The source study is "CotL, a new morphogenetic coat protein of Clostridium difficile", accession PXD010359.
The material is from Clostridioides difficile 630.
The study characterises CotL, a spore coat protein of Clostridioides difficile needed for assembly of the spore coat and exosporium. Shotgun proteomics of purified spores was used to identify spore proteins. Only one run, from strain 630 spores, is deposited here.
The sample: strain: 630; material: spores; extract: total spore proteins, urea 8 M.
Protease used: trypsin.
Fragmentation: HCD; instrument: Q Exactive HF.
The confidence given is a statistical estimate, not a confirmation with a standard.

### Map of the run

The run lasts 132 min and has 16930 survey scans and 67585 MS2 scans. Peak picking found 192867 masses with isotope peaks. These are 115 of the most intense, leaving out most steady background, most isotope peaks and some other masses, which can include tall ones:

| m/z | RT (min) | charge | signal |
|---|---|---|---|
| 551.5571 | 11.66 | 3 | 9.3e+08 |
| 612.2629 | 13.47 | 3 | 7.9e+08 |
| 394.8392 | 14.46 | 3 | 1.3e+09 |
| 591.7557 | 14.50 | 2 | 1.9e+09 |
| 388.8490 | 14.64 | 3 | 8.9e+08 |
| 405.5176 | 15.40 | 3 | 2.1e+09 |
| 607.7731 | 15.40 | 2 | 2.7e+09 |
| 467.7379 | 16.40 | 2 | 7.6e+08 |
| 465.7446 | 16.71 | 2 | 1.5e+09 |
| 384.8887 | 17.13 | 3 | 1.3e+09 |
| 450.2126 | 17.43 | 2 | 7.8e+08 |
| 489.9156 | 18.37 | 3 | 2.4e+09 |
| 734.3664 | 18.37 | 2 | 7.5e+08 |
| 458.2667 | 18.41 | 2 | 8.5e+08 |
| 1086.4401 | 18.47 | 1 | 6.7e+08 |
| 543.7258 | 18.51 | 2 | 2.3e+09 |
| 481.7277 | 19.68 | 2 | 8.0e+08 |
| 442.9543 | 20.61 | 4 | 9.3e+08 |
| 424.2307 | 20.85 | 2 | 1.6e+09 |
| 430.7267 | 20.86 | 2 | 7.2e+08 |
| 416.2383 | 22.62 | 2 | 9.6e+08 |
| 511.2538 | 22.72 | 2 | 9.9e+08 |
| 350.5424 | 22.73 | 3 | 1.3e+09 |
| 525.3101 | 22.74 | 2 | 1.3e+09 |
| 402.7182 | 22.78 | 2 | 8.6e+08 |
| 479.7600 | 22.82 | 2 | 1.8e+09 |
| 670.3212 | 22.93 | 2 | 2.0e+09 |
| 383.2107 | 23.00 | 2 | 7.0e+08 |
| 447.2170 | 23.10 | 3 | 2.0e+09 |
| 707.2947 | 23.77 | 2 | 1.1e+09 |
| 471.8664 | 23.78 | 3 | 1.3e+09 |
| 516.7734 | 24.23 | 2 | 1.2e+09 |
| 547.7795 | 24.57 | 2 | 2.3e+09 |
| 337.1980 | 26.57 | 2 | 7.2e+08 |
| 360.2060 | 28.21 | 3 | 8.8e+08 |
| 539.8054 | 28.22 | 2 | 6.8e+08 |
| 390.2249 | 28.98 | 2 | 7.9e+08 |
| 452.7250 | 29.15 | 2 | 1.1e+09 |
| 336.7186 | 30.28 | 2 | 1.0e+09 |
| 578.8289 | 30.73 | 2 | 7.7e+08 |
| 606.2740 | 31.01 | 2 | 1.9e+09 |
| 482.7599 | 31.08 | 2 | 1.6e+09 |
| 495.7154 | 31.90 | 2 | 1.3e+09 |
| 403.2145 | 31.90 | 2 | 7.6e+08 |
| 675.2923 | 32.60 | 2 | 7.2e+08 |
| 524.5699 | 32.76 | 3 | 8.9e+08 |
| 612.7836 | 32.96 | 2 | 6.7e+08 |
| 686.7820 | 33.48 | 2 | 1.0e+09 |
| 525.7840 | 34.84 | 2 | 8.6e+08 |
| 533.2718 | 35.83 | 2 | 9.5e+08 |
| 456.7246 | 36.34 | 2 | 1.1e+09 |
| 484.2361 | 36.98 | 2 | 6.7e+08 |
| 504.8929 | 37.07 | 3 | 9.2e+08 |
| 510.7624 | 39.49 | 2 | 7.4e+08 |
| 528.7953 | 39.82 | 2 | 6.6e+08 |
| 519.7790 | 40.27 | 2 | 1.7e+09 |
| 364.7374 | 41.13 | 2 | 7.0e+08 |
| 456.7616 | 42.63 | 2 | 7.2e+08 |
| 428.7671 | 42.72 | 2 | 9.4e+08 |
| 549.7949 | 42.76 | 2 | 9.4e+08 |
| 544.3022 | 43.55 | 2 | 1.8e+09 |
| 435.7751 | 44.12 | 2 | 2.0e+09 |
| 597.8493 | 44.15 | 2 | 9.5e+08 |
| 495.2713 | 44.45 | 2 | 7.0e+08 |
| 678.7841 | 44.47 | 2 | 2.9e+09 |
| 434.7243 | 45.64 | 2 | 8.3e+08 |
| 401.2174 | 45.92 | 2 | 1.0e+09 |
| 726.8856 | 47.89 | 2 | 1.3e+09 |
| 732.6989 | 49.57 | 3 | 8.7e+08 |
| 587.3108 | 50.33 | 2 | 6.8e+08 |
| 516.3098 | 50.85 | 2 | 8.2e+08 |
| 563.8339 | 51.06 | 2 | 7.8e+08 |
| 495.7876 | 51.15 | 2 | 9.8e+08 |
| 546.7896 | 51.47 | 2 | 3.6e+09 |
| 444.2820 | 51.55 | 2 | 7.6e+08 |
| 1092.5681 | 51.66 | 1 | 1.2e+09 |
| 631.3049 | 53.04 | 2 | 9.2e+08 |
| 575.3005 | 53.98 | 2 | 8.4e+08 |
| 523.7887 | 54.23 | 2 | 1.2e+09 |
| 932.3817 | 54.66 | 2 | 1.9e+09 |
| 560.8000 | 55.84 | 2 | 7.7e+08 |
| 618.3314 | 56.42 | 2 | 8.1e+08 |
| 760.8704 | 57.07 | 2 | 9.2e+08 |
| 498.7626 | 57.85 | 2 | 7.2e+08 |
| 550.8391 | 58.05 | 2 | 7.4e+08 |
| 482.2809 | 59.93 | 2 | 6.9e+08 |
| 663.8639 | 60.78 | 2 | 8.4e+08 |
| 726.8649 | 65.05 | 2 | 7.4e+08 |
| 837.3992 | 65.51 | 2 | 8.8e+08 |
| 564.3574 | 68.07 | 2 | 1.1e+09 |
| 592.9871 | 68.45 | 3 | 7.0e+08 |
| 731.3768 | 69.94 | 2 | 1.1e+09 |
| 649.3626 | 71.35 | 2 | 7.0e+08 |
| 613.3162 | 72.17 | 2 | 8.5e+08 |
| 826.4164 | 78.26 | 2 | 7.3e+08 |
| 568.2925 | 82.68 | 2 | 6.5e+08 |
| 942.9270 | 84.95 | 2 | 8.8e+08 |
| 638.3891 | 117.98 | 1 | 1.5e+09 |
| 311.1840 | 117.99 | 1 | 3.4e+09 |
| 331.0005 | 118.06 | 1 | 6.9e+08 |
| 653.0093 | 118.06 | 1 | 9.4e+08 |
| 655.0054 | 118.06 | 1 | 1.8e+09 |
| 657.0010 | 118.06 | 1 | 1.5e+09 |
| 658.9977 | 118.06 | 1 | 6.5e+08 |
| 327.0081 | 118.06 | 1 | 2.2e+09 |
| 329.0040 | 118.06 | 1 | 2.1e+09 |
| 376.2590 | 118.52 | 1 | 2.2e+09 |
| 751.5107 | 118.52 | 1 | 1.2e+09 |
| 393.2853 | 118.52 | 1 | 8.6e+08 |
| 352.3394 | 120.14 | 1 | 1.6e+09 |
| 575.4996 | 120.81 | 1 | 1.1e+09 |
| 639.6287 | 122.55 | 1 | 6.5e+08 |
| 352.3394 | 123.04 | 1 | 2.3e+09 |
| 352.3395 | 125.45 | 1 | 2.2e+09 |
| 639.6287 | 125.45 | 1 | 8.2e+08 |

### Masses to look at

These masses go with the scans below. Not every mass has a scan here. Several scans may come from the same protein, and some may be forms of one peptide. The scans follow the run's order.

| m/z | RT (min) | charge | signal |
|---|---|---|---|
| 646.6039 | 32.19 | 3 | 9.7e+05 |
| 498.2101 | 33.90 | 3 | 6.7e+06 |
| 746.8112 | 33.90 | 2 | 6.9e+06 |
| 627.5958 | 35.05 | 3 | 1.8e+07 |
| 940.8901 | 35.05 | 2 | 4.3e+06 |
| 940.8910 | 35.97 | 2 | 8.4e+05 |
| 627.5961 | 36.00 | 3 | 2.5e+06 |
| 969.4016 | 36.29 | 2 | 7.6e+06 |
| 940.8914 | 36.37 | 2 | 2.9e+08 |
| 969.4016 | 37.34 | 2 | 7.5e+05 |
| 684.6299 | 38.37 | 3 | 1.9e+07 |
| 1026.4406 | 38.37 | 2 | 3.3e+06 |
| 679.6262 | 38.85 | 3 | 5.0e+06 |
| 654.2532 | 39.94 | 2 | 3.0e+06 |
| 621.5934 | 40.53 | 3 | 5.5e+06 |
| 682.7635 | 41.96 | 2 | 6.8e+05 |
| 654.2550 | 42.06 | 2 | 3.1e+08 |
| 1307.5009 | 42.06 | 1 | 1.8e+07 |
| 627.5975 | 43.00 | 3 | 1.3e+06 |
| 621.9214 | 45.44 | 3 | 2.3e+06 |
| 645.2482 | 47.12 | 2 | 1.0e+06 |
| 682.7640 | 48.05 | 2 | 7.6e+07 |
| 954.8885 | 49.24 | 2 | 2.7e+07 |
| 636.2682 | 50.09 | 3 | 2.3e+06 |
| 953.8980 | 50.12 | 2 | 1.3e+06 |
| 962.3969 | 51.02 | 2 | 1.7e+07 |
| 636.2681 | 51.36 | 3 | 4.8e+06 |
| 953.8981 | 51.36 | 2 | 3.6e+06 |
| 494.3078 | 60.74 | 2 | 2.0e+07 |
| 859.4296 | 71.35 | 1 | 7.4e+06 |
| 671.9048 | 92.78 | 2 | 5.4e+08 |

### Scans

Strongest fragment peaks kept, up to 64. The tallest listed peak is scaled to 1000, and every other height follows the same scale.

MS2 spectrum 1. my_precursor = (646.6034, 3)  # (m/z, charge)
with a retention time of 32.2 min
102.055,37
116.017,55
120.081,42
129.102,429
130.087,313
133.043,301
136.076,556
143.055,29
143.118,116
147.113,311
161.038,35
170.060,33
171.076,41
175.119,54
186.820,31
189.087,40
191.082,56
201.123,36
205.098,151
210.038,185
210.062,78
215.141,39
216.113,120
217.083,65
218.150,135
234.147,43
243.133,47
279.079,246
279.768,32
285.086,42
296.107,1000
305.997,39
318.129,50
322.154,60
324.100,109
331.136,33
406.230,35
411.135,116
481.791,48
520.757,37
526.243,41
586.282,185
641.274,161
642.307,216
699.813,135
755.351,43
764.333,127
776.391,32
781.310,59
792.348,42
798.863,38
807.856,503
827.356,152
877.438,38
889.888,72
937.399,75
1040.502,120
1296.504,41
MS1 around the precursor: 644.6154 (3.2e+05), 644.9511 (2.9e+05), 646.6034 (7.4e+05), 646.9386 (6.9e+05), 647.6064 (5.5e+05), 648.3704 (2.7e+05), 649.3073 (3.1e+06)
Peak labels: y1 147.11, y2 218.15, y4 406.23, y8 877.44, y9 1040.50, y9²⁺ 520.76, y11²⁺ 699.81, y12²⁺ 764.33, y13²⁺ 807.86, b2 324.10, b3 411.14, y1-H2O 129.10, y1-NH3 130.09, y2-NH3 201.12, a1 133.04, a2 296.11, internal ST-H2O 171.08, internal ST 189.09, internal SE 217.08, internal EST 318.13, imm. E 102.06, imm. Y 136.08
Proposed sequence: C[Carbamidomethyl]YSED[Carbamidomethyl]WYERGESTAK [low]; C[Carbamidomethyl]YSE[Carbamidomethyl]DWYERGESTAK [very low]
Protein: Uncharacterized protein (CD630_15810, Q186D6), if the peptide is right

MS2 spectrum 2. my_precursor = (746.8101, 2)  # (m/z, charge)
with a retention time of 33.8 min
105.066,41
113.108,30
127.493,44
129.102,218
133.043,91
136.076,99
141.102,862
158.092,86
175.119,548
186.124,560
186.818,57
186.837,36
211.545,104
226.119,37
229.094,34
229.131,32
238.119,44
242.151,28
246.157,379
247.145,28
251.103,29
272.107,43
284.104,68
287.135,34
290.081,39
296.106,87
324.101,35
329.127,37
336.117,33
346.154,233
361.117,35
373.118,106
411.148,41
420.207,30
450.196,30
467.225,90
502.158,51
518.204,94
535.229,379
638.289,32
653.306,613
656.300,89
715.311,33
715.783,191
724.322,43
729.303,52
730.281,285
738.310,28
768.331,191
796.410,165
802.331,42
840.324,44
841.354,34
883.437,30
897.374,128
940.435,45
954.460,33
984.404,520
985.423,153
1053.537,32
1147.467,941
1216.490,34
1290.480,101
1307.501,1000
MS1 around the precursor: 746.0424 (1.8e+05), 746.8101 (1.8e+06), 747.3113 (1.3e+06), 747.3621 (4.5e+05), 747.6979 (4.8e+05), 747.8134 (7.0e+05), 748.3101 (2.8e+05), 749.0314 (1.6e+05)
Peak labels: y1 175.12, y3 467.23, y4 653.31, y5 768.33, y6 897.37, y7 984.40, y8 1147.47, y9 1307.50, b1 186.12, b2 346.15, b6 840.32, y1-NH3 158.09, y2-NH3 287.14, y3-NH3 450.20, y9-NH3 1290.48, b2-NH3 329.13, internal YS 251.10, internal C[Carbamidomethyl]Y-CO 296.11, internal C[Carbamidomethyl]Y 324.10, imm. C(cam) 133.04, imm. Y 136.08
Proposed sequence: [Carbamidomethyl]-KC[Carbamidomethyl]YSEDWYER [low]; K[Carbamidomethyl]C[Carbamidomethyl]YSEDWYER [low]
Protein: Uncharacterized protein (CD630_15810, Q186D6)

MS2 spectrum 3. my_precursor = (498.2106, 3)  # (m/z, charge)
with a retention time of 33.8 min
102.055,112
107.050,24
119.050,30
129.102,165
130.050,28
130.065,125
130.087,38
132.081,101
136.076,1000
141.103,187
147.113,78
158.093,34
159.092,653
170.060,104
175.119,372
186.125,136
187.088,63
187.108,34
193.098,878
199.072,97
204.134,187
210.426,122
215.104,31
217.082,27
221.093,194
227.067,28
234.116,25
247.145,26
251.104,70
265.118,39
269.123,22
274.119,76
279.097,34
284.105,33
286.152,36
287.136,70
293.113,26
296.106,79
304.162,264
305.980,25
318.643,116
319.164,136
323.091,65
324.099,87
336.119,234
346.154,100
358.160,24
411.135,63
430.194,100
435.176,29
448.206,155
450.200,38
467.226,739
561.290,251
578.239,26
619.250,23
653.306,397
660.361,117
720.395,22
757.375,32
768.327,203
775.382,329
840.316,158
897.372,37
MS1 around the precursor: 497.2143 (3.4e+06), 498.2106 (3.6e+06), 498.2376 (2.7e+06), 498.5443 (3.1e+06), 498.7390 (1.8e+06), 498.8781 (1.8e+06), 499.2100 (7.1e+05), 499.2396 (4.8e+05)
Peak labels: y1 175.12, y2 304.16, y3 467.23, y3²⁺ 234.12, y4 653.31, y5 768.33, y6 897.37, b1 186.13, b2 346.15, b6 840.32, y1-NH3 158.09, y2-H2O 286.15, y2-NH3 287.14, y3-NH3 450.20, y4-NH3²⁺ 318.64, b4-H2O 578.24, internal SE-H2O 199.07, internal SE 217.08, internal YS 251.10, internal YE-CO 265.12, internal YE 293.11, internal C[Carbamidomethyl]YS 411.14, imm. E 102.06, imm. Y 136.08, imm. W 159.09
Proposed sequence: [Carbamidomethyl]-KC[Carbamidomethyl]YSEDWYER [low]; K[Carbamidomethyl]C[Carbamidomethyl]YSEDWYER [low]
Protein: Uncharacterized protein (CD630_15810, Q186D6)

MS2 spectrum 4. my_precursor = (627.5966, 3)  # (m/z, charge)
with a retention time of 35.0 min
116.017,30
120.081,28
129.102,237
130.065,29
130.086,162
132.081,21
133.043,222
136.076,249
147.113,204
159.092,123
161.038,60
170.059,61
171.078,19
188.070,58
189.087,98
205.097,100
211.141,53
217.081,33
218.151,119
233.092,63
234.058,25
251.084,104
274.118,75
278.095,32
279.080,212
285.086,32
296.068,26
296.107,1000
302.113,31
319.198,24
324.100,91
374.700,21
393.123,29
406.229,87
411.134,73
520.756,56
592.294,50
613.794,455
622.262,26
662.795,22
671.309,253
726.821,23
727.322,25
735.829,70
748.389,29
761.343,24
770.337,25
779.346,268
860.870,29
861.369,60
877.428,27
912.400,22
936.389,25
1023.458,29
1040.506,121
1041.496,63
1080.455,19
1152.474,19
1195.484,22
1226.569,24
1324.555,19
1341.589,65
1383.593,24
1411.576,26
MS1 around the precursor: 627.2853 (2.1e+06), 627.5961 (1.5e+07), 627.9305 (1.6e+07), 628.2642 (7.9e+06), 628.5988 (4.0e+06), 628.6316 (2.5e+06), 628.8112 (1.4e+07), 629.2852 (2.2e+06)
Peak labels: y1 147.11, y2 218.15, y3 319.20, y4 406.23, y6 592.29, y7 748.39, y7²⁺ 374.70, y8 877.43, y9 1040.51, y9²⁺ 520.76, y10 1226.57, y10²⁺ 613.79, y11²⁺ 671.31, y12²⁺ 735.83, y13²⁺ 779.35, y14²⁺ 860.87, b2 324.10, b3 411.13, y1-H2O 129.10, y1-NH3 130.09, y11-NH3²⁺ 662.80, y12-H2O²⁺ 726.82, y12-NH3²⁺ 727.32, y13-H2O²⁺ 770.34, b3-H2O 393.12, a1 133.04, a2 296.11, internal ST-H2O 171.08, internal ST 189.09, internal SE 217.08, internal DW-CO 274.12, internal DW 302.11, imm. Y 136.08, imm. W 159.09, y14²⁺ M+1 861.37
Proposed sequence: C[Carbamidomethyl]YSEDWYERGESTAK [high]
Protein: Uncharacterized protein (CD630_15810, Q186D6)

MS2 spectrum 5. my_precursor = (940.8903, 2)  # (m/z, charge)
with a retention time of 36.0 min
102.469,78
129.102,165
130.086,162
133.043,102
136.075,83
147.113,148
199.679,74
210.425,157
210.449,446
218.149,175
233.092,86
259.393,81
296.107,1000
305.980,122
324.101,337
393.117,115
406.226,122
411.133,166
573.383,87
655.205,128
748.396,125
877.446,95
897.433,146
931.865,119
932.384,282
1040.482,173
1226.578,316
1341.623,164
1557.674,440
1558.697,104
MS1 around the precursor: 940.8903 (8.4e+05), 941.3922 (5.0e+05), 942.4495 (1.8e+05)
Same neutral mass as scan 4, in a different charge state. Shared peaks include that scan's b2, b3, y1, y2, y4, y7, y8 and y10.
Peak labels: y1 147.11, y2 218.15, y4 406.23, y7 748.40, y8 877.45, y9 1040.48, y10 1226.58, y11 1341.62, y13 1557.67, b2 324.10, b3 411.13, b5 655.21, y1-H2O 129.10, y1-NH3 130.09, b3-H2O 393.12, a1 133.04, a2 296.11, p-NH3²⁺ 932.38, imm. Y 136.08
Proposed sequence: C[Carbamidomethyl]YSEDWYERGESTAK [high]
Protein: Uncharacterized protein (CD630_15810, Q186D6)

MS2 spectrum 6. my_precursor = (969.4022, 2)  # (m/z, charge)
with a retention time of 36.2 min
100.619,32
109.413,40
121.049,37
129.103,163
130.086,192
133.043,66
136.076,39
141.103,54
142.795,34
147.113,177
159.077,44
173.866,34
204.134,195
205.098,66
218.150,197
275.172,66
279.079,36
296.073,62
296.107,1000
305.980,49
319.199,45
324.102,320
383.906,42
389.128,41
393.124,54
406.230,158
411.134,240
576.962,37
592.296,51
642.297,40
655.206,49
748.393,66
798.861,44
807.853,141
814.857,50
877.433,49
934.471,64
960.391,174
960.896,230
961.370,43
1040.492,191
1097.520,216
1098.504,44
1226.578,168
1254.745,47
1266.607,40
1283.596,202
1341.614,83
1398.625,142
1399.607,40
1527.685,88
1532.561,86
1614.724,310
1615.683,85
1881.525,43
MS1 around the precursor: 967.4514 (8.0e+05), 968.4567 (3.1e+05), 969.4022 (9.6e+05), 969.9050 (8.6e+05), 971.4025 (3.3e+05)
Relative to scan 4, the neutral mass is about 57.02 Da heavier. The peaks in common include that scan's b2, b3, y1, y2, y3, y4, y6 and y7. Moved by the same mass, divided by the ion's charge: scan 4's y8 to 934.47, y9 to 1097.52, y10 to 1283.60, y10²⁺ to 642.30, y13²⁺ to 807.85.
Peak labels: y1 147.11, y2 218.15, y3 319.20, y4 406.23, y6 592.30, y7 748.39, y8 934.47, y9 1097.52, y10 1283.60, y10²⁺ 642.30, y11 1398.63, y12 1527.69, y13 1614.72, y13²⁺ 807.85, b2 324.10, b3 411.13, b5 655.21, b11 1532.56, y1-H2O 129.10, y1-NH3 130.09, y13-H2O²⁺ 798.86, b3-H2O 393.12, a1 133.04, a2 296.11, p-H2O²⁺ 960.39, p-NH3²⁺ 960.90, imm. Y 136.08
Proposed sequence: C[Carbamidomethyl]YSEDWYE[Carbamidomethyl]RGESTAK [medium]
Protein: Uncharacterized protein (CD630_15810, Q186D6), if the peptide is right

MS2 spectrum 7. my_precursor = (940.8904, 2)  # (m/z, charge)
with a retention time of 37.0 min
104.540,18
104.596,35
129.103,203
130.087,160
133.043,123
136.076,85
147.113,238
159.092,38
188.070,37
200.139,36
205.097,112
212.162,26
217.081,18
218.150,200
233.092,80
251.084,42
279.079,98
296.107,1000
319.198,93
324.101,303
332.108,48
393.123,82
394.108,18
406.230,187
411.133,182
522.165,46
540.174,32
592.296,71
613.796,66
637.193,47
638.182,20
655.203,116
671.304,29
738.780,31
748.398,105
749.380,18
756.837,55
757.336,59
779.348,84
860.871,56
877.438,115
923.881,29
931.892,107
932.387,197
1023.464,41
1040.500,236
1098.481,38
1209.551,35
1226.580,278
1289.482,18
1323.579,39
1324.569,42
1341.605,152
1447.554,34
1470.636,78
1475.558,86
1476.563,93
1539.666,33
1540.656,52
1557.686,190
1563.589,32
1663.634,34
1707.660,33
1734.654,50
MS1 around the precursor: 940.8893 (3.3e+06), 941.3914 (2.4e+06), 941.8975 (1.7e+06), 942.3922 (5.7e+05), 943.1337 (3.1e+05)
The same precursor as scan 5. The peaks in common include that scan's y2, y4, y7, y8, y9, y10, y11 and y13.
Peak labels: y1 147.11, y2 218.15, y3 319.20, y4 406.23, y6 592.30, y7 748.40, y8 877.44, y9 1040.50, y10 1226.58, y10²⁺ 613.80, y11 1341.61, y11²⁺ 671.30, y12 1470.64, y13 1557.69, y13²⁺ 779.35, y14²⁺ 860.87, b2 324.10, b3 411.13, b4 540.17, b5 655.20, b9 1289.48, b11 1475.56, b13 1663.63, b14 1734.65, y1-H2O 129.10, y1-NH3 130.09, y2-H2O 200.14, y9-NH3 1023.46, y10-NH3 1209.55, y11-H2O 1323.58, y11-NH3 1324.57, y13-H2O 1539.67, y13-NH3 1540.66, b3-H2O 393.12, b4-H2O 522.17, b5-H2O 637.19, a1 133.04, a2 296.11, a11 1447.55, p-H2O²⁺ 931.89, p-NH3²⁺ 932.39, internal SE 217.08, internal SED 332.11, imm. Y 136.08, imm. W 159.09, b11 M+1 1476.56
Proposed sequence: C[Carbamidomethyl]YSEDWYERGESTAK [high]
Protein: Uncharacterized protein (CD630_15810, Q186D6)

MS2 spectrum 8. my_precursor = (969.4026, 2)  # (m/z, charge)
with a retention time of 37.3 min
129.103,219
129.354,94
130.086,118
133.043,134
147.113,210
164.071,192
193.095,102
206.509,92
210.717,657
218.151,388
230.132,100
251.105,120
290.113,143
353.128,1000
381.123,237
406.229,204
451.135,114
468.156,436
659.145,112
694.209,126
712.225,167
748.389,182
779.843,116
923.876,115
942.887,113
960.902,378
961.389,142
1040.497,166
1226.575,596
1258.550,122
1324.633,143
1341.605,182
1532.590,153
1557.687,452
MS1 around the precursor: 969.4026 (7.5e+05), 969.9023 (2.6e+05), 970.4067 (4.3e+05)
Against scan 4, this peptide measures about 57.02 Da heavier. Shared peaks include scan 4's y1, y2, y4, y7, y9 and y10. Shifted by that mass: that scan's b2 to 381.12, b3 to 468.16.
Peak labels: y1 147.11, y2 218.15, y4 406.23, y7 748.39, y9 1040.50, y10 1226.58, y11 1341.61, y13 1557.69, b2 381.12, b3 468.16, b5 712.23, b11 1532.59, y1-H2O 129.10, y1-NH3 130.09, b5-H2O 694.21, a2 353.13, p-NH3²⁺ 960.90, internal YS 251.11, imm. C(cam) 133.04
Proposed sequence: [Carbamidomethyl]-C[Carbamidomethyl]YSEDWYERGESTAK [medium]
Protein: Uncharacterized protein (CD630_15810, Q186D6), if the peptide is right

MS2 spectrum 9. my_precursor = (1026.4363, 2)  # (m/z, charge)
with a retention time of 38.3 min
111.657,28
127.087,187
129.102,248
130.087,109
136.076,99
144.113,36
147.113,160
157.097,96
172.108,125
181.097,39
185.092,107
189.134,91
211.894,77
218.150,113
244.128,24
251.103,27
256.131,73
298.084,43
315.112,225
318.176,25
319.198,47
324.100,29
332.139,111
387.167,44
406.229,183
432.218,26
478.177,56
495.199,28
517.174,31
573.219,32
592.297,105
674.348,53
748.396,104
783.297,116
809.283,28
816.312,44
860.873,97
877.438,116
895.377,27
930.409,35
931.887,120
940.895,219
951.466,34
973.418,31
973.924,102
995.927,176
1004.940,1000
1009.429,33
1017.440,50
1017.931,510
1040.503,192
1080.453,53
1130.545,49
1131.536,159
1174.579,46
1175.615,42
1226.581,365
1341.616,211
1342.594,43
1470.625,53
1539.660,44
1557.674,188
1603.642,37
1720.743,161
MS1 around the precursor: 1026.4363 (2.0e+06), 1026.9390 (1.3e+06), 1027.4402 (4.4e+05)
Against scan 4, the neutral mass is about 171.09 Da heavier. The peaks in common include scan 4's y3, y4, y6, y7, y8, y9, y10 and y14²⁺. Moved by the same mass: that scan's b2 to 495.20 (b3 here).
Peak labels: y1 147.11, y2 218.15, y3 319.20, y4 406.23, y6 592.30, y7 748.40, y8 877.44, y9 1040.50, y10 1226.58, y11 1341.62, y13 1557.67, y14 1720.74, y14²⁺ 860.87, y15²⁺ 940.90, b1 172.11, b2 332.14, b3 495.20, y1-H2O 129.10, y1-NH3 130.09, y13-H2O 1539.66, y15-H2O²⁺ 931.89, b2-NH3 315.11, b3-NH3 478.18, b6-NH3 809.28, a1 144.11, p-H2O²⁺ 1017.44, p-NH3²⁺ 1017.93, internal YS 251.10, internal C[Carbamidomethyl]Y 324.10, imm. Y 136.08
Proposed sequence: [Carbamyl]-KC[Carbamidomethyl]YSEDWYERGESTAK [fairly high]
Protein: Uncharacterized protein (CD630_15810, Q186D6)

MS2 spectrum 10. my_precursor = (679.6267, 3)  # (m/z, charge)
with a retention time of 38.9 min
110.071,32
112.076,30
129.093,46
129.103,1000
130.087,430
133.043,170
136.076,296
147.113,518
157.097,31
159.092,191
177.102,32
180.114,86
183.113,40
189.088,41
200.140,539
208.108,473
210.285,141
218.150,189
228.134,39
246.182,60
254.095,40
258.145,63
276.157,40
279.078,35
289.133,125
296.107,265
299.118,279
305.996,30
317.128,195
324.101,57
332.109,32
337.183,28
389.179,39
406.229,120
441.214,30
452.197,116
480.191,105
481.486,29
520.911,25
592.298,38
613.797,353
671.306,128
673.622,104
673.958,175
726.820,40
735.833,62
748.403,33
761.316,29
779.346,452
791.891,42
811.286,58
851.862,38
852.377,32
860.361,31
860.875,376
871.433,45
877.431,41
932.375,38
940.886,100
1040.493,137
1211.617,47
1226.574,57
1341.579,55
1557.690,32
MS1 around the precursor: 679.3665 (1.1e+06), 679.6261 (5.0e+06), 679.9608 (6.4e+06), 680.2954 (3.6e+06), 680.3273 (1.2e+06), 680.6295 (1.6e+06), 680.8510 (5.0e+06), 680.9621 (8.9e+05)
Compared with scan 9, this peptide measures about 15.00 Da lighter. Shared peaks include that scan's y6, y7, y8, y9, y10, y13, y14²⁺ and y15²⁺. Moved by the same mass: that scan's b3 to 480.19.
Peak labels: y1 147.11, y2 218.15, y4 406.23, y6 592.30, y7 748.40, y8 877.43, y9 1040.49, y10 1226.57, y10²⁺ 613.80, y11²⁺ 671.31, y12²⁺ 735.83, y13 1557.69, y13²⁺ 779.35, y14²⁺ 860.88, y15²⁺ 940.89, b1 157.10, b2 317.13, b3 480.19, b6 811.29, y1-NH3 130.09, y2-H2O 200.14, y12-H2O²⁺ 726.82, y14-H2O²⁺ 851.86, y14-NH3²⁺ 852.38, y15-NH3²⁺ 932.38, b2-H2O 299.12, a1 129.10, a2 289.13, a3 452.20, p-H2O³⁺ 673.62, p-NH3³⁺ 673.96, internal ST 189.09, internal C[Carbamidomethyl]Y-CO 296.11, internal C[Carbamidomethyl]Y 324.10, internal SED 332.11, imm. C(cam) 133.04, imm. Y 136.08, imm. W 159.09
Proposed sequence: [Formyl]-KC[Carbamidomethyl]YSEDWYERGESTAK [fairly high]
Protein: Uncharacterized protein (CD630_15810, Q186D6)

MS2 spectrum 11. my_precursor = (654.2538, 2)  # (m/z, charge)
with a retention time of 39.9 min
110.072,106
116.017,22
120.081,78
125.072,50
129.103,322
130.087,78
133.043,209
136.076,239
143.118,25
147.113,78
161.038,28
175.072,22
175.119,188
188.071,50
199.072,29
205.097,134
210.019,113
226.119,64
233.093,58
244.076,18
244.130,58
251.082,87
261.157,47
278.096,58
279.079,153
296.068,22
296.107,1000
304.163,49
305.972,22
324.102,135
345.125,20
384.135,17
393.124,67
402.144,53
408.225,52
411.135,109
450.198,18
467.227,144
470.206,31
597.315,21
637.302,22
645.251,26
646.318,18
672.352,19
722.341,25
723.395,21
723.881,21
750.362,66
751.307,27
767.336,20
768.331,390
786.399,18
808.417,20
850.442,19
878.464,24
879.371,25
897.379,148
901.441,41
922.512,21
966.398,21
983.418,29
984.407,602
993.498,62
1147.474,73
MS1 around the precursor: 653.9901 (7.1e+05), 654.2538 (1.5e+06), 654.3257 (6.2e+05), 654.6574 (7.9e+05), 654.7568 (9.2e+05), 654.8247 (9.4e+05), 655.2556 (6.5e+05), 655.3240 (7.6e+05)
Compared with scan 5, this peptide measures about 573.27 Da lighter. Shared peaks include scan 5's b2 and b3. Shifted by that mass: scan 5's y7 to 175.12 (y1 here), y13 to 984.41 (y7 here).
Peak labels: y1 175.12, y2 304.16, y3 467.23, y5 768.33, y6 897.38, y7 984.41, y8 1147.47, b2 324.10, b3 411.14, y3-NH3 450.20, y5-NH3 751.31, y6-H2O 879.37, y7-H2O 966.40, b3-H2O 393.12, a1 133.04, a2 296.11, p-H2O²⁺ 645.25, imm. Y 136.08
Proposed sequence: C[Carbamidomethyl]YSEDWYER [high]
Protein: Uncharacterized protein (CD630_15810, Q186D6)

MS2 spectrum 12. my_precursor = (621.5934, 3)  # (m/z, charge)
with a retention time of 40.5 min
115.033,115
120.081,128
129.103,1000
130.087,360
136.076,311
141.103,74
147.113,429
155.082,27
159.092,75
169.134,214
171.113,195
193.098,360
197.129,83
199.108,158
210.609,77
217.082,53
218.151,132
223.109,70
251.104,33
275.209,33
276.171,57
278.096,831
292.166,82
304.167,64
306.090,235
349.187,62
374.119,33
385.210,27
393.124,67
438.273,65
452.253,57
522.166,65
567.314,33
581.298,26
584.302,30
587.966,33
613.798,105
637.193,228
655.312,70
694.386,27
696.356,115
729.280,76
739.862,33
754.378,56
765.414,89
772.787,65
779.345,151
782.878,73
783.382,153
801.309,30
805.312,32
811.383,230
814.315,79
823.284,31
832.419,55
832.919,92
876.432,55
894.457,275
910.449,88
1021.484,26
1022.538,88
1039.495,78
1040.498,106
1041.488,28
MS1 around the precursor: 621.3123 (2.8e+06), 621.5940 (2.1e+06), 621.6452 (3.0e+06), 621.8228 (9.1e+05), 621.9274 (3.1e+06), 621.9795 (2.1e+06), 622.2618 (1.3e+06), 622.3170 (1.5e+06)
Peak labels: no ion series assigned
Proposed sequence: no confident match

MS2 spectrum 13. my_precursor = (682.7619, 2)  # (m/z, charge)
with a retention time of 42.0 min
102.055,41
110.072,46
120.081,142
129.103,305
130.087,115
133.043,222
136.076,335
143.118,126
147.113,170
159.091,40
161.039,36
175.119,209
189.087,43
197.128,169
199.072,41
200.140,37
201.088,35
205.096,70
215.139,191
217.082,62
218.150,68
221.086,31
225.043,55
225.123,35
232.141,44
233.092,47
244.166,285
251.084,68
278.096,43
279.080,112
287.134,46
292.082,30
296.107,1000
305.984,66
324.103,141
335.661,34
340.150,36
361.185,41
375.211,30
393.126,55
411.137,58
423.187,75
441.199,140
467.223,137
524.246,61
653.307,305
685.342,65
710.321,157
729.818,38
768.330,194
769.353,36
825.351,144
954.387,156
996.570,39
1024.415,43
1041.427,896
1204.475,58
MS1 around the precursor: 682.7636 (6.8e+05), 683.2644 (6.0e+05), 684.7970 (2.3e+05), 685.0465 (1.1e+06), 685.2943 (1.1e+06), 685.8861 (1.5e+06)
Peak labels: y1 175.12, y2 361.19, y3 524.25, y4 710.32, y5 825.35, y6 954.39, y7 1041.43, y8 1204.48, b2 324.10, b3 411.14, y7-NH3 1024.42, b3-H2O 393.13, a1 133.04, a2 296.11, internal SE-CO 189.09, internal SE-H2O 199.07, internal SE 217.08, imm. E 102.06, imm. Y 136.08, imm. W 159.09
Proposed sequence: C[Carbamidomethyl]YSEDWYE[Carbamidomethyl]R [low]; C[Carbamidomethyl]YSE[Carbamidomethyl]DWYER [very low]; C[Carbamidomethyl]YSED[Carbamidomethyl]WYER [very low]
Protein: Uncharacterized protein (CD630_15810, Q186D6), if the peptide is right

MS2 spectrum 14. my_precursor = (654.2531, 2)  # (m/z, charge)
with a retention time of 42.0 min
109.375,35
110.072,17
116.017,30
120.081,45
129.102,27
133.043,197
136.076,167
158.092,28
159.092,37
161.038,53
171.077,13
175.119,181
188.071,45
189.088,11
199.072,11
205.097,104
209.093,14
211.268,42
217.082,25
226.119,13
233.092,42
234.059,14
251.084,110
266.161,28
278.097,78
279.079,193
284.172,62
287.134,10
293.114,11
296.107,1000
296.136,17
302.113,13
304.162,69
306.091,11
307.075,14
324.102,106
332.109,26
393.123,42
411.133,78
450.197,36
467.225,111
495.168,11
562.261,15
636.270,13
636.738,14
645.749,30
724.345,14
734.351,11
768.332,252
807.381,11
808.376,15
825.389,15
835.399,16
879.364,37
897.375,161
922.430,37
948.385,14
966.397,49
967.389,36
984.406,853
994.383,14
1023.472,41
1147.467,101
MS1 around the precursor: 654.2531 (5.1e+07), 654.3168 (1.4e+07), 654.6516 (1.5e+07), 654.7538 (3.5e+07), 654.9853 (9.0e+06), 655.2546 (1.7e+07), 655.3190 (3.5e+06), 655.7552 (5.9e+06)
The same precursor as scan 11, but 2 min later. Shared peaks include scan 11's b3, y1, y2, y3, y5, y6, y7 and y8.
Peak labels: y1 175.12, y2 304.16, y3 467.23, y5 768.33, y6 897.38, y7 984.41, y8 1147.47, b2 324.10, b3 411.13, y1-NH3 158.09, y2-NH3 287.13, y3-NH3 450.20, y6-H2O 879.36, y7-H2O 966.40, y7-NH3 967.39, b2-H2O 306.09, b3-H2O 393.12, a1 133.04, a2 296.11, internal SE-CO 189.09, internal SE-H2O 199.07, internal SE 217.08, internal YE 293.11, internal DW 302.11, internal SED 332.11, imm. Y 136.08, imm. W 159.09
Proposed sequence: C[Carbamidomethyl]YSEDWYER [high]
Protein: Uncharacterized protein (CD630_15810, Q186D6)
Probable co-eluting peptide: NKGYNFTITSTTAYDHK, charge 3, m/z 654.32; its peaks: y2 284.17, y4 562.26, b6 724.35, y6 734.35, b7 825.39, y7 835.40, y8 922.43, y9 1023.47

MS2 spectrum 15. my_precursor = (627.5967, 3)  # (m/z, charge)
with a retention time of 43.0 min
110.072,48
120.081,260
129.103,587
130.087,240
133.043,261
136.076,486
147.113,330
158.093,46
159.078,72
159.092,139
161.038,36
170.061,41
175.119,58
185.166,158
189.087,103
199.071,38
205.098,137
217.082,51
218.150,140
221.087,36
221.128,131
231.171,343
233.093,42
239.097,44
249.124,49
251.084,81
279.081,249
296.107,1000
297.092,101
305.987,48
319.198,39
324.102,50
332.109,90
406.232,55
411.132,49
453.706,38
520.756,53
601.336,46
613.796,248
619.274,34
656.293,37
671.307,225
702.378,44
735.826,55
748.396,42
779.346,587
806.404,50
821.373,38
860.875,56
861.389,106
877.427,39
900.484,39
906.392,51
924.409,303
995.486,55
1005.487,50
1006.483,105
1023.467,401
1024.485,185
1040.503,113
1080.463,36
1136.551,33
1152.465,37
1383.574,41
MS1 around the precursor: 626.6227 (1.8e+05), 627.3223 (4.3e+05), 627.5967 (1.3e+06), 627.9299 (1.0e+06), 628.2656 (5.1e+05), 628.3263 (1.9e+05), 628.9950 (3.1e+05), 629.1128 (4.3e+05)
The same precursor as scan 4, but 8 min later. Shared peaks include scan 4's y7, y9, y9²⁺, y10²⁺, y11²⁺, y12²⁺, y13²⁺ and y14²⁺.
Peak labels: y1 147.11, y2 218.15, y3 319.20, y4 406.23, y7 748.40, y9 1040.50, y9²⁺ 520.76, y10²⁺ 613.80, y11²⁺ 671.31, y12²⁺ 735.83, y13²⁺ 779.35, y14²⁺ 860.88, b2 324.10, b3 411.13, y1-H2O 129.10, y1-NH3 130.09, y9-NH3 1023.47, a1 133.04, a2 296.11, internal ST 189.09, internal SE-H2O 199.07, internal SE 217.08, internal SED 332.11, imm. Y 136.08, imm. W 159.09
Proposed sequence: C[Carbamidomethyl]YSEDWYERGESTAK [high]
Protein: Uncharacterized protein (CD630_15810, Q186D6)

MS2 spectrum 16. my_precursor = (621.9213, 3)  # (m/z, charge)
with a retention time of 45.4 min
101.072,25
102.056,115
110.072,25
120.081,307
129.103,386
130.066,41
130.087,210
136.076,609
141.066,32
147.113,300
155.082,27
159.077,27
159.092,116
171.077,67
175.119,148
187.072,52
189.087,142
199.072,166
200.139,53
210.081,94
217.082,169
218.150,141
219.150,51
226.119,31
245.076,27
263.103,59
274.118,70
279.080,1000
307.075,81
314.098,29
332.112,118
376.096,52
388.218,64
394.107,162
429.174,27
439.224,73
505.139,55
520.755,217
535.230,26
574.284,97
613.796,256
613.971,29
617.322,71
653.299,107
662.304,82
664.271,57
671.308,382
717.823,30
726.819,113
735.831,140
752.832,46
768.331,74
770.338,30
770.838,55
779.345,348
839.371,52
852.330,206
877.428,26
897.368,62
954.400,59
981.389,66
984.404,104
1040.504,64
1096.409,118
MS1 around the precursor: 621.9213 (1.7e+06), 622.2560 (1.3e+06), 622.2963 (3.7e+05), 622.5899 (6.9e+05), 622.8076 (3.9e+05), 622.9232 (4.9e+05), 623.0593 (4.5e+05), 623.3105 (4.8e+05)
Relative to scan 5, the neutral mass is about 17.02 Da lighter. Shared peaks include scan 5's y1, y2, y8 and y9. Moved by the same mass: that scan's b2 to 307.08, b3 to 394.11.
Peak labels: y1 147.11, y2 218.15, y8 877.43, y8²⁺ 439.22, y9 1040.50, y9²⁺ 520.76, y10²⁺ 613.80, y11²⁺ 671.31, y12²⁺ 735.83, y13²⁺ 779.35, b2 307.08, b3 394.11, y1-H2O 129.10, y1-NH3 130.09, y2-H2O 200.14, y4-H2O 388.22, y6-H2O 574.28, y11-H2O²⁺ 662.30, y12-H2O²⁺ 726.82, y13-H2O²⁺ 770.34, y13-NH3²⁺ 770.84, b3-H2O 376.10, b4-H2O 505.14, a2 279.08, internal GE-CO 159.08, internal ST-H2O 171.08, internal GE 187.07, internal ST 189.09, internal SE-H2O 199.07, internal SE 217.08, internal ED 245.08, internal SED-H2O 314.10, internal SED 332.11, imm. E 102.06, imm. Y 136.08, imm. W 159.09
Proposed sequence: C[Pyro-carbamidomethyl]YSEDWYERGESTAK [medium]
Protein: Uncharacterized protein (CD630_15810, Q186D6), if the peptide is right

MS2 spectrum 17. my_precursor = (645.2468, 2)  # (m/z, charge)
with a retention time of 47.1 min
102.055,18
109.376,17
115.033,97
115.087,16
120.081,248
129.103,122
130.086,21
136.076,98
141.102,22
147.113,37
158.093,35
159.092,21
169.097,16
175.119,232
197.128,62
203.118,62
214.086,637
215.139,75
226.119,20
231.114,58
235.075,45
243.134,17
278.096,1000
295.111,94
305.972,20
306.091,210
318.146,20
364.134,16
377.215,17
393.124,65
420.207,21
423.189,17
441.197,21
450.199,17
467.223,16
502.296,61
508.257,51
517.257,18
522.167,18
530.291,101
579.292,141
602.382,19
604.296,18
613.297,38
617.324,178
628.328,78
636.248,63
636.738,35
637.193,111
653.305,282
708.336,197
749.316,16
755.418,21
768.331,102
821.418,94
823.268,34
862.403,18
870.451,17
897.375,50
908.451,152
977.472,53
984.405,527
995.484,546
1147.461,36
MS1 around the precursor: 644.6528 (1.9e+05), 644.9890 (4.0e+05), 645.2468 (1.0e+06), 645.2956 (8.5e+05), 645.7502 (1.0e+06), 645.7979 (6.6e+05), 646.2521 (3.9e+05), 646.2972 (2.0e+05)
Peak labels: no ion series assigned
Proposed sequence: unknown

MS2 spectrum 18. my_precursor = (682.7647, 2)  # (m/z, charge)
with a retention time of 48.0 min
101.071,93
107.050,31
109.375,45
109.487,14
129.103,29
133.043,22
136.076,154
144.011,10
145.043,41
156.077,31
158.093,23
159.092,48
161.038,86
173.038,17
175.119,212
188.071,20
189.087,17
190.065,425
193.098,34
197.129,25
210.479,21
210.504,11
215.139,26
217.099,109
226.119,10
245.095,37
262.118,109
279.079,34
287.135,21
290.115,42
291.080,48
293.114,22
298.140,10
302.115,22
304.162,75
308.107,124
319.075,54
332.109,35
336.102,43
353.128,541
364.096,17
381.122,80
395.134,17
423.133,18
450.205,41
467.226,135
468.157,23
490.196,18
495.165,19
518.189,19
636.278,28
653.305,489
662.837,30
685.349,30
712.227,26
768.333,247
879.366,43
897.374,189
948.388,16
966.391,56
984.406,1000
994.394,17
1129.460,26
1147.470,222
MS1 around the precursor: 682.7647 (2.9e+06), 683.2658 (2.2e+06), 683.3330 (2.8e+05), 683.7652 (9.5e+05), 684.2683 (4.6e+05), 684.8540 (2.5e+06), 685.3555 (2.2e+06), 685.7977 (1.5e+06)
Compared with scan 11, the neutral mass is about 57.02 Da heavier. The peaks in common include that scan's y1, y2, y3, y5, y6, y7 and y8. Moved by the same mass: that scan's b2 to 381.12, b3 to 468.16.
Peak labels: y1 175.12, y2 304.16, y3 467.23, y4 653.31, y5 768.33, y6 897.37, y7 984.41, y8 1147.47, b2 381.12, b3 468.16, b5 712.23, y1-NH3 158.09, y2-NH3 287.14, y4-NH3 636.28, y6-H2O 879.37, y7-H2O 966.39, y8-H2O 1129.46, a1 190.07, a2 353.13, internal YE 293.11, internal DW 302.12, internal SED 332.11, internal SEDW 518.19, imm. C(cam) 133.04, imm. Y 136.08, imm. W 159.09
Proposed sequence: [Carbamidomethyl]-C[Carbamidomethyl]YSEDWYER [medium]
Protein: Uncharacterized protein (CD630_15810, Q186D6), if the peptide is right

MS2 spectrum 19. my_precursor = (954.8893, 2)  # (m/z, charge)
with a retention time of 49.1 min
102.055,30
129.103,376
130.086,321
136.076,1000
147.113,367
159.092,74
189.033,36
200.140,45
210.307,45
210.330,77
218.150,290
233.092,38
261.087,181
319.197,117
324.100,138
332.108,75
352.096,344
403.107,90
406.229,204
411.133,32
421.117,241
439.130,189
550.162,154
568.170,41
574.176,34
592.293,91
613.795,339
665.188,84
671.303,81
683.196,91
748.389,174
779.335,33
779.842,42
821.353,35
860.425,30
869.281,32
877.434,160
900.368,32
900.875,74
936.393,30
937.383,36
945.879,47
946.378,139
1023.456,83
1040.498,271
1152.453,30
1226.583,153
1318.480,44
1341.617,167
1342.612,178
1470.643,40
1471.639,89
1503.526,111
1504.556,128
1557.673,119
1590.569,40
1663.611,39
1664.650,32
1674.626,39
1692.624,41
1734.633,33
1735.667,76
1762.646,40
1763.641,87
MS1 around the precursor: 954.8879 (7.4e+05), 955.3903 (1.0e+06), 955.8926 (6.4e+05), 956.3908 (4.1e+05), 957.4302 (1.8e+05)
Against scan 15, this peptide measures about 28.00 Da heavier. Recurring here: that scan's y2, y3, y4, y7, y9, y10²⁺, y11²⁺ and y13²⁺. Moved by the same mass: that scan's b2 to 352.10, b3 to 439.13.
Peak labels: y1 147.11, y2 218.15, y3 319.20, y4 406.23, y6 592.29, y7 748.39, y8 877.43, y9 1040.50, y10 1226.58, y10²⁺ 613.80, y11 1341.62, y11²⁺ 671.30, y12 1470.64, y13 1557.67, y13²⁺ 779.34, b1 189.03, b2 352.10, b3 439.13, b4 568.17, b5 683.20, b6 869.28, b11 1503.53, b12 1590.57, b14 1762.65, y1-H2O 129.10, y1-NH3 130.09, y2-H2O 200.14, y8-NH3 860.43, y9-NH3 1023.46, b3-H2O 421.12, b4-H2O 550.16, b5-H2O 665.19, b13-NH3 1674.63, a2 324.10, a3 411.13, p-H2O²⁺ 945.88, p-NH3²⁺ 946.38, internal SED 332.11, imm. E 102.06, imm. Y 136.08, imm. W 159.09, y13²⁺ M+1 779.84, y11 M+1 1342.61
Proposed sequence: [Formyl]-C[Carbamidomethyl]YSEDWYERGESTAK [fairly high]
Protein: Uncharacterized protein (CD630_15810, Q186D6)

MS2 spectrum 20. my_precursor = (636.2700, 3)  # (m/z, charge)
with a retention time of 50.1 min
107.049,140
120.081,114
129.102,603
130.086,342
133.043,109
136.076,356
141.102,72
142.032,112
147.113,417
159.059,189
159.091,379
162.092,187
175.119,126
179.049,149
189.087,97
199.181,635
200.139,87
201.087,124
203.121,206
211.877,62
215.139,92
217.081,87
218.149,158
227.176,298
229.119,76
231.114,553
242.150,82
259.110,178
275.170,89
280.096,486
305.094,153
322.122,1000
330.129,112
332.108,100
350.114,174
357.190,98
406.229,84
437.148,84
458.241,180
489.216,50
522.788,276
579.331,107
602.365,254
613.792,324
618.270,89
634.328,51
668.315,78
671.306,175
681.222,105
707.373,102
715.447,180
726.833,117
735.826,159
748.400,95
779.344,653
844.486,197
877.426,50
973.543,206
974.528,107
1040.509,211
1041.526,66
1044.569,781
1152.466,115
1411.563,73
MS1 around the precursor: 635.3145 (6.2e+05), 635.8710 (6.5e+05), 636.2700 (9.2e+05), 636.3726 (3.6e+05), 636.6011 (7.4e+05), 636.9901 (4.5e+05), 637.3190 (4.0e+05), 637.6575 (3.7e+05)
Compared with scan 15, this peptide measures about 26.02 Da heavier. Recurring here: that scan's y2, y4, y7, y9, y10²⁺, y11²⁺, y12²⁺ and y13²⁺. Shifted by that mass: scan 15's b2 to 350.11, b3 to 437.15.
Peak labels: y1 147.11, y2 218.15, y4 406.23, y7 748.40, y8 877.43, y9 1040.51, y10²⁺ 613.79, y11²⁺ 671.31, y12²⁺ 735.83, y13²⁺ 779.34, b2 350.11, b3 437.15, b5 681.22, y1-H2O 129.10, y1-NH3 130.09, y2-H2O 200.14, y12-H2O²⁺ 726.83, b2-H2O 332.11, a1 159.06, a2 322.12, imm. C(cam) 133.04, imm. Y 136.08, imm. W 159.09
Proposed sequence: [Delta:H(2)C(2)]-C[Carbamidomethyl]YSEDWYERGESTAK [fairly high]
Protein: Uncharacterized protein (CD630_15810, Q186D6)

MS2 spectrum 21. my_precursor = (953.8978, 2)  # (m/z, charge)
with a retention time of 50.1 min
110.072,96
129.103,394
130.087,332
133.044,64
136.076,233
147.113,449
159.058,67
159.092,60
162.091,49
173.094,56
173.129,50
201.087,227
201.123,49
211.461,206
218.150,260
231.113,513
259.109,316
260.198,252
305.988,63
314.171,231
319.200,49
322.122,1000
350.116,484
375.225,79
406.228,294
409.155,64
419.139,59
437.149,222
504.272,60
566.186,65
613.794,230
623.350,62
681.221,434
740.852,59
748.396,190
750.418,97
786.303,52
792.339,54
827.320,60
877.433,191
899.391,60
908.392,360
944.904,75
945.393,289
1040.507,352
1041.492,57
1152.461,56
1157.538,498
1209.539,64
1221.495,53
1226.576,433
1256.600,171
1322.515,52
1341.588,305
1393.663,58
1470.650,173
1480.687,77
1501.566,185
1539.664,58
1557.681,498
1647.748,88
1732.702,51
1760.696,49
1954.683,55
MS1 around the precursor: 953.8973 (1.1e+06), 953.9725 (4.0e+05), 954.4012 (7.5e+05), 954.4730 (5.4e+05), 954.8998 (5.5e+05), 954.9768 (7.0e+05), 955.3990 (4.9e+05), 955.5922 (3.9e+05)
The same neutral mass as scan 20, at another charge and at about the same time. Recurring here: scan 20's b5, y1, y2, y4, y7, y8, y9 and y10²⁺.
Peak labels: y1 147.11, y2 218.15, y3 319.20, y4 406.23, y7 748.40, y8 877.43, y9 1040.51, y10 1226.58, y10²⁺ 613.79, y11 1341.59, y12 1470.65, y13 1557.68, b2 350.12, b3 437.15, b4 566.19, b5 681.22, b11 1501.57, b14 1760.70, y1-H2O 129.10, y1-NH3 130.09, y2-NH3 201.12, y10-NH3 1209.54, y13-H2O 1539.66, b3-H2O 419.14, b12-NH3²⁺ 786.30, a1 159.06, a2 322.12, a3 409.16, a14 1732.70, p-H2O²⁺ 944.90, p-NH3²⁺ 945.39, internal TA 173.09, imm. C(cam) 133.04, imm. Y 136.08, imm. W 159.09
Proposed sequence: [Delta:H(2)C(2)]-C[Carbamidomethyl]YSEDWYERGESTAK [fairly high]
Protein: Uncharacterized protein (CD630_15810, Q186D6)

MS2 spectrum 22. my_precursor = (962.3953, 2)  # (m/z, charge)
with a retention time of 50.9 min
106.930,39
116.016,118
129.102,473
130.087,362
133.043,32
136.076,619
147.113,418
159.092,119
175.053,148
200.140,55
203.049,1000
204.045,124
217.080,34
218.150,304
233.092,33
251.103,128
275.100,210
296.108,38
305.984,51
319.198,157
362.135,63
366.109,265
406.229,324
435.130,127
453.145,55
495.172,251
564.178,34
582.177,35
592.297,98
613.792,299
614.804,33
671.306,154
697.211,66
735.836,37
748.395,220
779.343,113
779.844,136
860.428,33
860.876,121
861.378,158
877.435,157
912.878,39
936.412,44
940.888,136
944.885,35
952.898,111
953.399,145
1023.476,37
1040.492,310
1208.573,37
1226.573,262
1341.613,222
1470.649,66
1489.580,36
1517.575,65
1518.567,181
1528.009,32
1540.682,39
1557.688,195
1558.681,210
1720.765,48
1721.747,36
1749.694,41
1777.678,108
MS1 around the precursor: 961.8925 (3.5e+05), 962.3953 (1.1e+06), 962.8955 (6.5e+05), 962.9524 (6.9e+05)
Against scan 15, this peptide measures about 43.01 Da heavier. Shared peaks include that scan's y4, y7, y9, y10²⁺, y11²⁺, y12²⁺, y13²⁺ and y14²⁺.
Peak labels: y1 147.11, y2 218.15, y3 319.20, y4 406.23, y6 592.30, y7 748.40, y8 877.44, y9 1040.49, y10 1226.57, y10²⁺ 613.79, y11 1341.61, y11²⁺ 671.31, y12 1470.65, y12²⁺ 735.84, y13 1557.69, y13²⁺ 779.34, y14 1720.77, y14²⁺ 860.88, b1 204.05, b11 1518.57, b14 1777.68, y1-H2O 129.10, y1-NH3 130.09, y2-H2O 200.14, y8-NH3 860.43, y9-NH3 1023.48, y10-H2O 1208.57, y13-NH3 1540.68, a14 1749.69, p-H2O²⁺ 953.40, internal YS-H2O 233.09, internal YS 251.10, internal YSED 495.17, imm. C(cam) 133.04, imm. Y 136.08, imm. W 159.09, y13²⁺ M+1 779.84, y14²⁺ M+1 861.38, y13 M+1 1558.68
Proposed sequence: [Carbamyl]-C[Carbamidomethyl]YSEDWYERGESTAK [fairly high]
Protein: Uncharacterized protein (CD630_15810, Q186D6)

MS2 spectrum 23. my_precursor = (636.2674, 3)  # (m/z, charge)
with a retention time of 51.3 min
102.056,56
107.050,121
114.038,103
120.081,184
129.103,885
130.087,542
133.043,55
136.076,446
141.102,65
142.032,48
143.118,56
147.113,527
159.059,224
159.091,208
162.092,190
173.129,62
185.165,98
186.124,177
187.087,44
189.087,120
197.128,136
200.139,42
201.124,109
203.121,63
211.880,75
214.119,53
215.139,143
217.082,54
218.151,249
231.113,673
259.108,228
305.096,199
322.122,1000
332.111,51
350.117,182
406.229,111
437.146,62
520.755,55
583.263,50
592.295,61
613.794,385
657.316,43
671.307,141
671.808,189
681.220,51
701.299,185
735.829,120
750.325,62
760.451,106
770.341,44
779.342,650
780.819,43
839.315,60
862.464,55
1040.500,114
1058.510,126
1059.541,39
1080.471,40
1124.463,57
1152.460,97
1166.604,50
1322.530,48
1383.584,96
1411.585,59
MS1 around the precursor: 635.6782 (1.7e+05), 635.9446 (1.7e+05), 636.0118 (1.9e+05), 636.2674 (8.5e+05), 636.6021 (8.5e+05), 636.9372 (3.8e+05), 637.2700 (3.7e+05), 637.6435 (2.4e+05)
The same neutral mass as scan 21, in a different charge state. Recurring here: that scan's b2, b3, b5, y1, y2, y4, y9 and y10²⁺.
Peak labels: y1 147.11, y2 218.15, y4 406.23, y6 592.30, y9 1040.50, y9²⁺ 520.76, y10²⁺ 613.79, y11²⁺ 671.31, y12²⁺ 735.83, y13²⁺ 779.34, b2 350.12, b3 437.15, b5 681.22, y1-H2O 129.10, y1-NH3 130.09, y2-H2O 200.14, y2-NH3 201.12, y13-H2O²⁺ 770.34, a1 159.06, a2 322.12, internal ST 189.09, internal SE 217.08, internal SED 332.11, imm. E 102.06, imm. C(cam) 133.04, imm. Y 136.08, imm. W 159.09, y11²⁺ M+1 671.81
Proposed sequence: [Delta:H(2)C(2)]-C[Carbamidomethyl]YSEDWYERGESTAK [fairly high]
Protein: Uncharacterized protein (CD630_15810, Q186D6)

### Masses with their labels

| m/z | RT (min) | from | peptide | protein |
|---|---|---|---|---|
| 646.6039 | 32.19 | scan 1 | C[Carbamidomethyl]YSED[Carbamidomethyl]WYERGESTAK (only a guess) | Uncharacterized protein (Q186D6), if the peptide is right |
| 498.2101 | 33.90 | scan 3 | [Carbamidomethyl]-KC[Carbamidomethyl]YSEDWYER (site uncertain) | Uncharacterized protein (Q186D6) |
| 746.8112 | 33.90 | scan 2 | [Carbamidomethyl]-KC[Carbamidomethyl]YSEDWYER (site uncertain) | Uncharacterized protein (Q186D6) |
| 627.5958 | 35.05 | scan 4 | C[Carbamidomethyl]YSEDWYERGESTAK | Uncharacterized protein (Q186D6) |
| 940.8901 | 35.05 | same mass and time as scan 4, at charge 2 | C[Carbamidomethyl]YSEDWYERGESTAK | Uncharacterized protein (Q186D6) |
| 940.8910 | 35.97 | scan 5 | C[Carbamidomethyl]YSEDWYERGESTAK | Uncharacterized protein (Q186D6) |
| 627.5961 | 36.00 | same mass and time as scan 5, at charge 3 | C[Carbamidomethyl]YSEDWYERGESTAK | Uncharacterized protein (Q186D6) |
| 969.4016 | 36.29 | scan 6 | C[Carbamidomethyl]YSEDWYE[Carbamidomethyl]RGESTAK (uncertain) | Uncharacterized protein (Q186D6), if the peptide is right |
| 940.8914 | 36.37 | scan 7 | C[Carbamidomethyl]YSEDWYERGESTAK | Uncharacterized protein (Q186D6) |
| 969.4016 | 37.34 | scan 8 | [Carbamidomethyl]-C[Carbamidomethyl]YSEDWYERGESTAK (uncertain) | Uncharacterized protein (Q186D6), if the peptide is right |
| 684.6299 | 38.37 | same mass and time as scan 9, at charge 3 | [Carbamyl]-KC[Carbamidomethyl]YSEDWYERGESTAK | Uncharacterized protein (Q186D6) |
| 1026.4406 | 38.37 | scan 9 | [Carbamyl]-KC[Carbamidomethyl]YSEDWYERGESTAK | Uncharacterized protein (Q186D6) |
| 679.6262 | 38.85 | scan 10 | [Formyl]-KC[Carbamidomethyl]YSEDWYERGESTAK | Uncharacterized protein (Q186D6) |
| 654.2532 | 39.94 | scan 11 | C[Carbamidomethyl]YSEDWYER | Uncharacterized protein (Q186D6) |
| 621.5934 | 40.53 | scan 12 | unknown | - |
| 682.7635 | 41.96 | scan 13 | C[Carbamidomethyl]YSEDWYE[Carbamidomethyl]R (only a guess) | Uncharacterized protein (Q186D6), if the peptide is right |
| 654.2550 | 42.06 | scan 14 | C[Carbamidomethyl]YSEDWYER | Uncharacterized protein (Q186D6) |
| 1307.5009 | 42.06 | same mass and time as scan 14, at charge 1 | C[Carbamidomethyl]YSEDWYER | Uncharacterized protein (Q186D6) |
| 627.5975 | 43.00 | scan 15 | C[Carbamidomethyl]YSEDWYERGESTAK | Uncharacterized protein (Q186D6) |
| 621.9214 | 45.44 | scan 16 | C[Pyro-carbamidomethyl]YSEDWYERGESTAK (uncertain) | Uncharacterized protein (Q186D6), if the peptide is right |
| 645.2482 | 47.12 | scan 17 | unknown | - |
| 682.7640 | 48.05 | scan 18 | [Carbamidomethyl]-C[Carbamidomethyl]YSEDWYER (uncertain) | Uncharacterized protein (Q186D6), if the peptide is right |
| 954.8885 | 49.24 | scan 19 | [Formyl]-C[Carbamidomethyl]YSEDWYERGESTAK | Uncharacterized protein (Q186D6) |
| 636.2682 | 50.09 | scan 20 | [Delta:H(2)C(2)]-C[Carbamidomethyl]YSEDWYERGESTAK | Uncharacterized protein (Q186D6) |
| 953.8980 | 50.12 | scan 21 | [Delta:H(2)C(2)]-C[Carbamidomethyl]YSEDWYERGESTAK | Uncharacterized protein (Q186D6) |
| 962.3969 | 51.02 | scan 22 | [Carbamyl]-C[Carbamidomethyl]YSEDWYERGESTAK | Uncharacterized protein (Q186D6) |
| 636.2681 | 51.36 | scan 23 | [Delta:H(2)C(2)]-C[Carbamidomethyl]YSEDWYERGESTAK | Uncharacterized protein (Q186D6) |
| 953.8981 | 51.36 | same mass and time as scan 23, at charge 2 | [Delta:H(2)C(2)]-C[Carbamidomethyl]YSEDWYERGESTAK | Uncharacterized protein (Q186D6) |
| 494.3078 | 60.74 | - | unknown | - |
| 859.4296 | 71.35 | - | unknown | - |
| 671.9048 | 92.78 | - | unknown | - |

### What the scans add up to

- Scans 2, 3, 4, 5, 7, 9, 10, 11, 14, 15, 19, 20, 21, 22 and 23: 4 peptides of Uncharacterized protein (CD630_15810, Q186D6). These scans cover residues 5-20 of its 160 residues. Scans 1, 6, 8, 13, 16 and 18 may belong here too.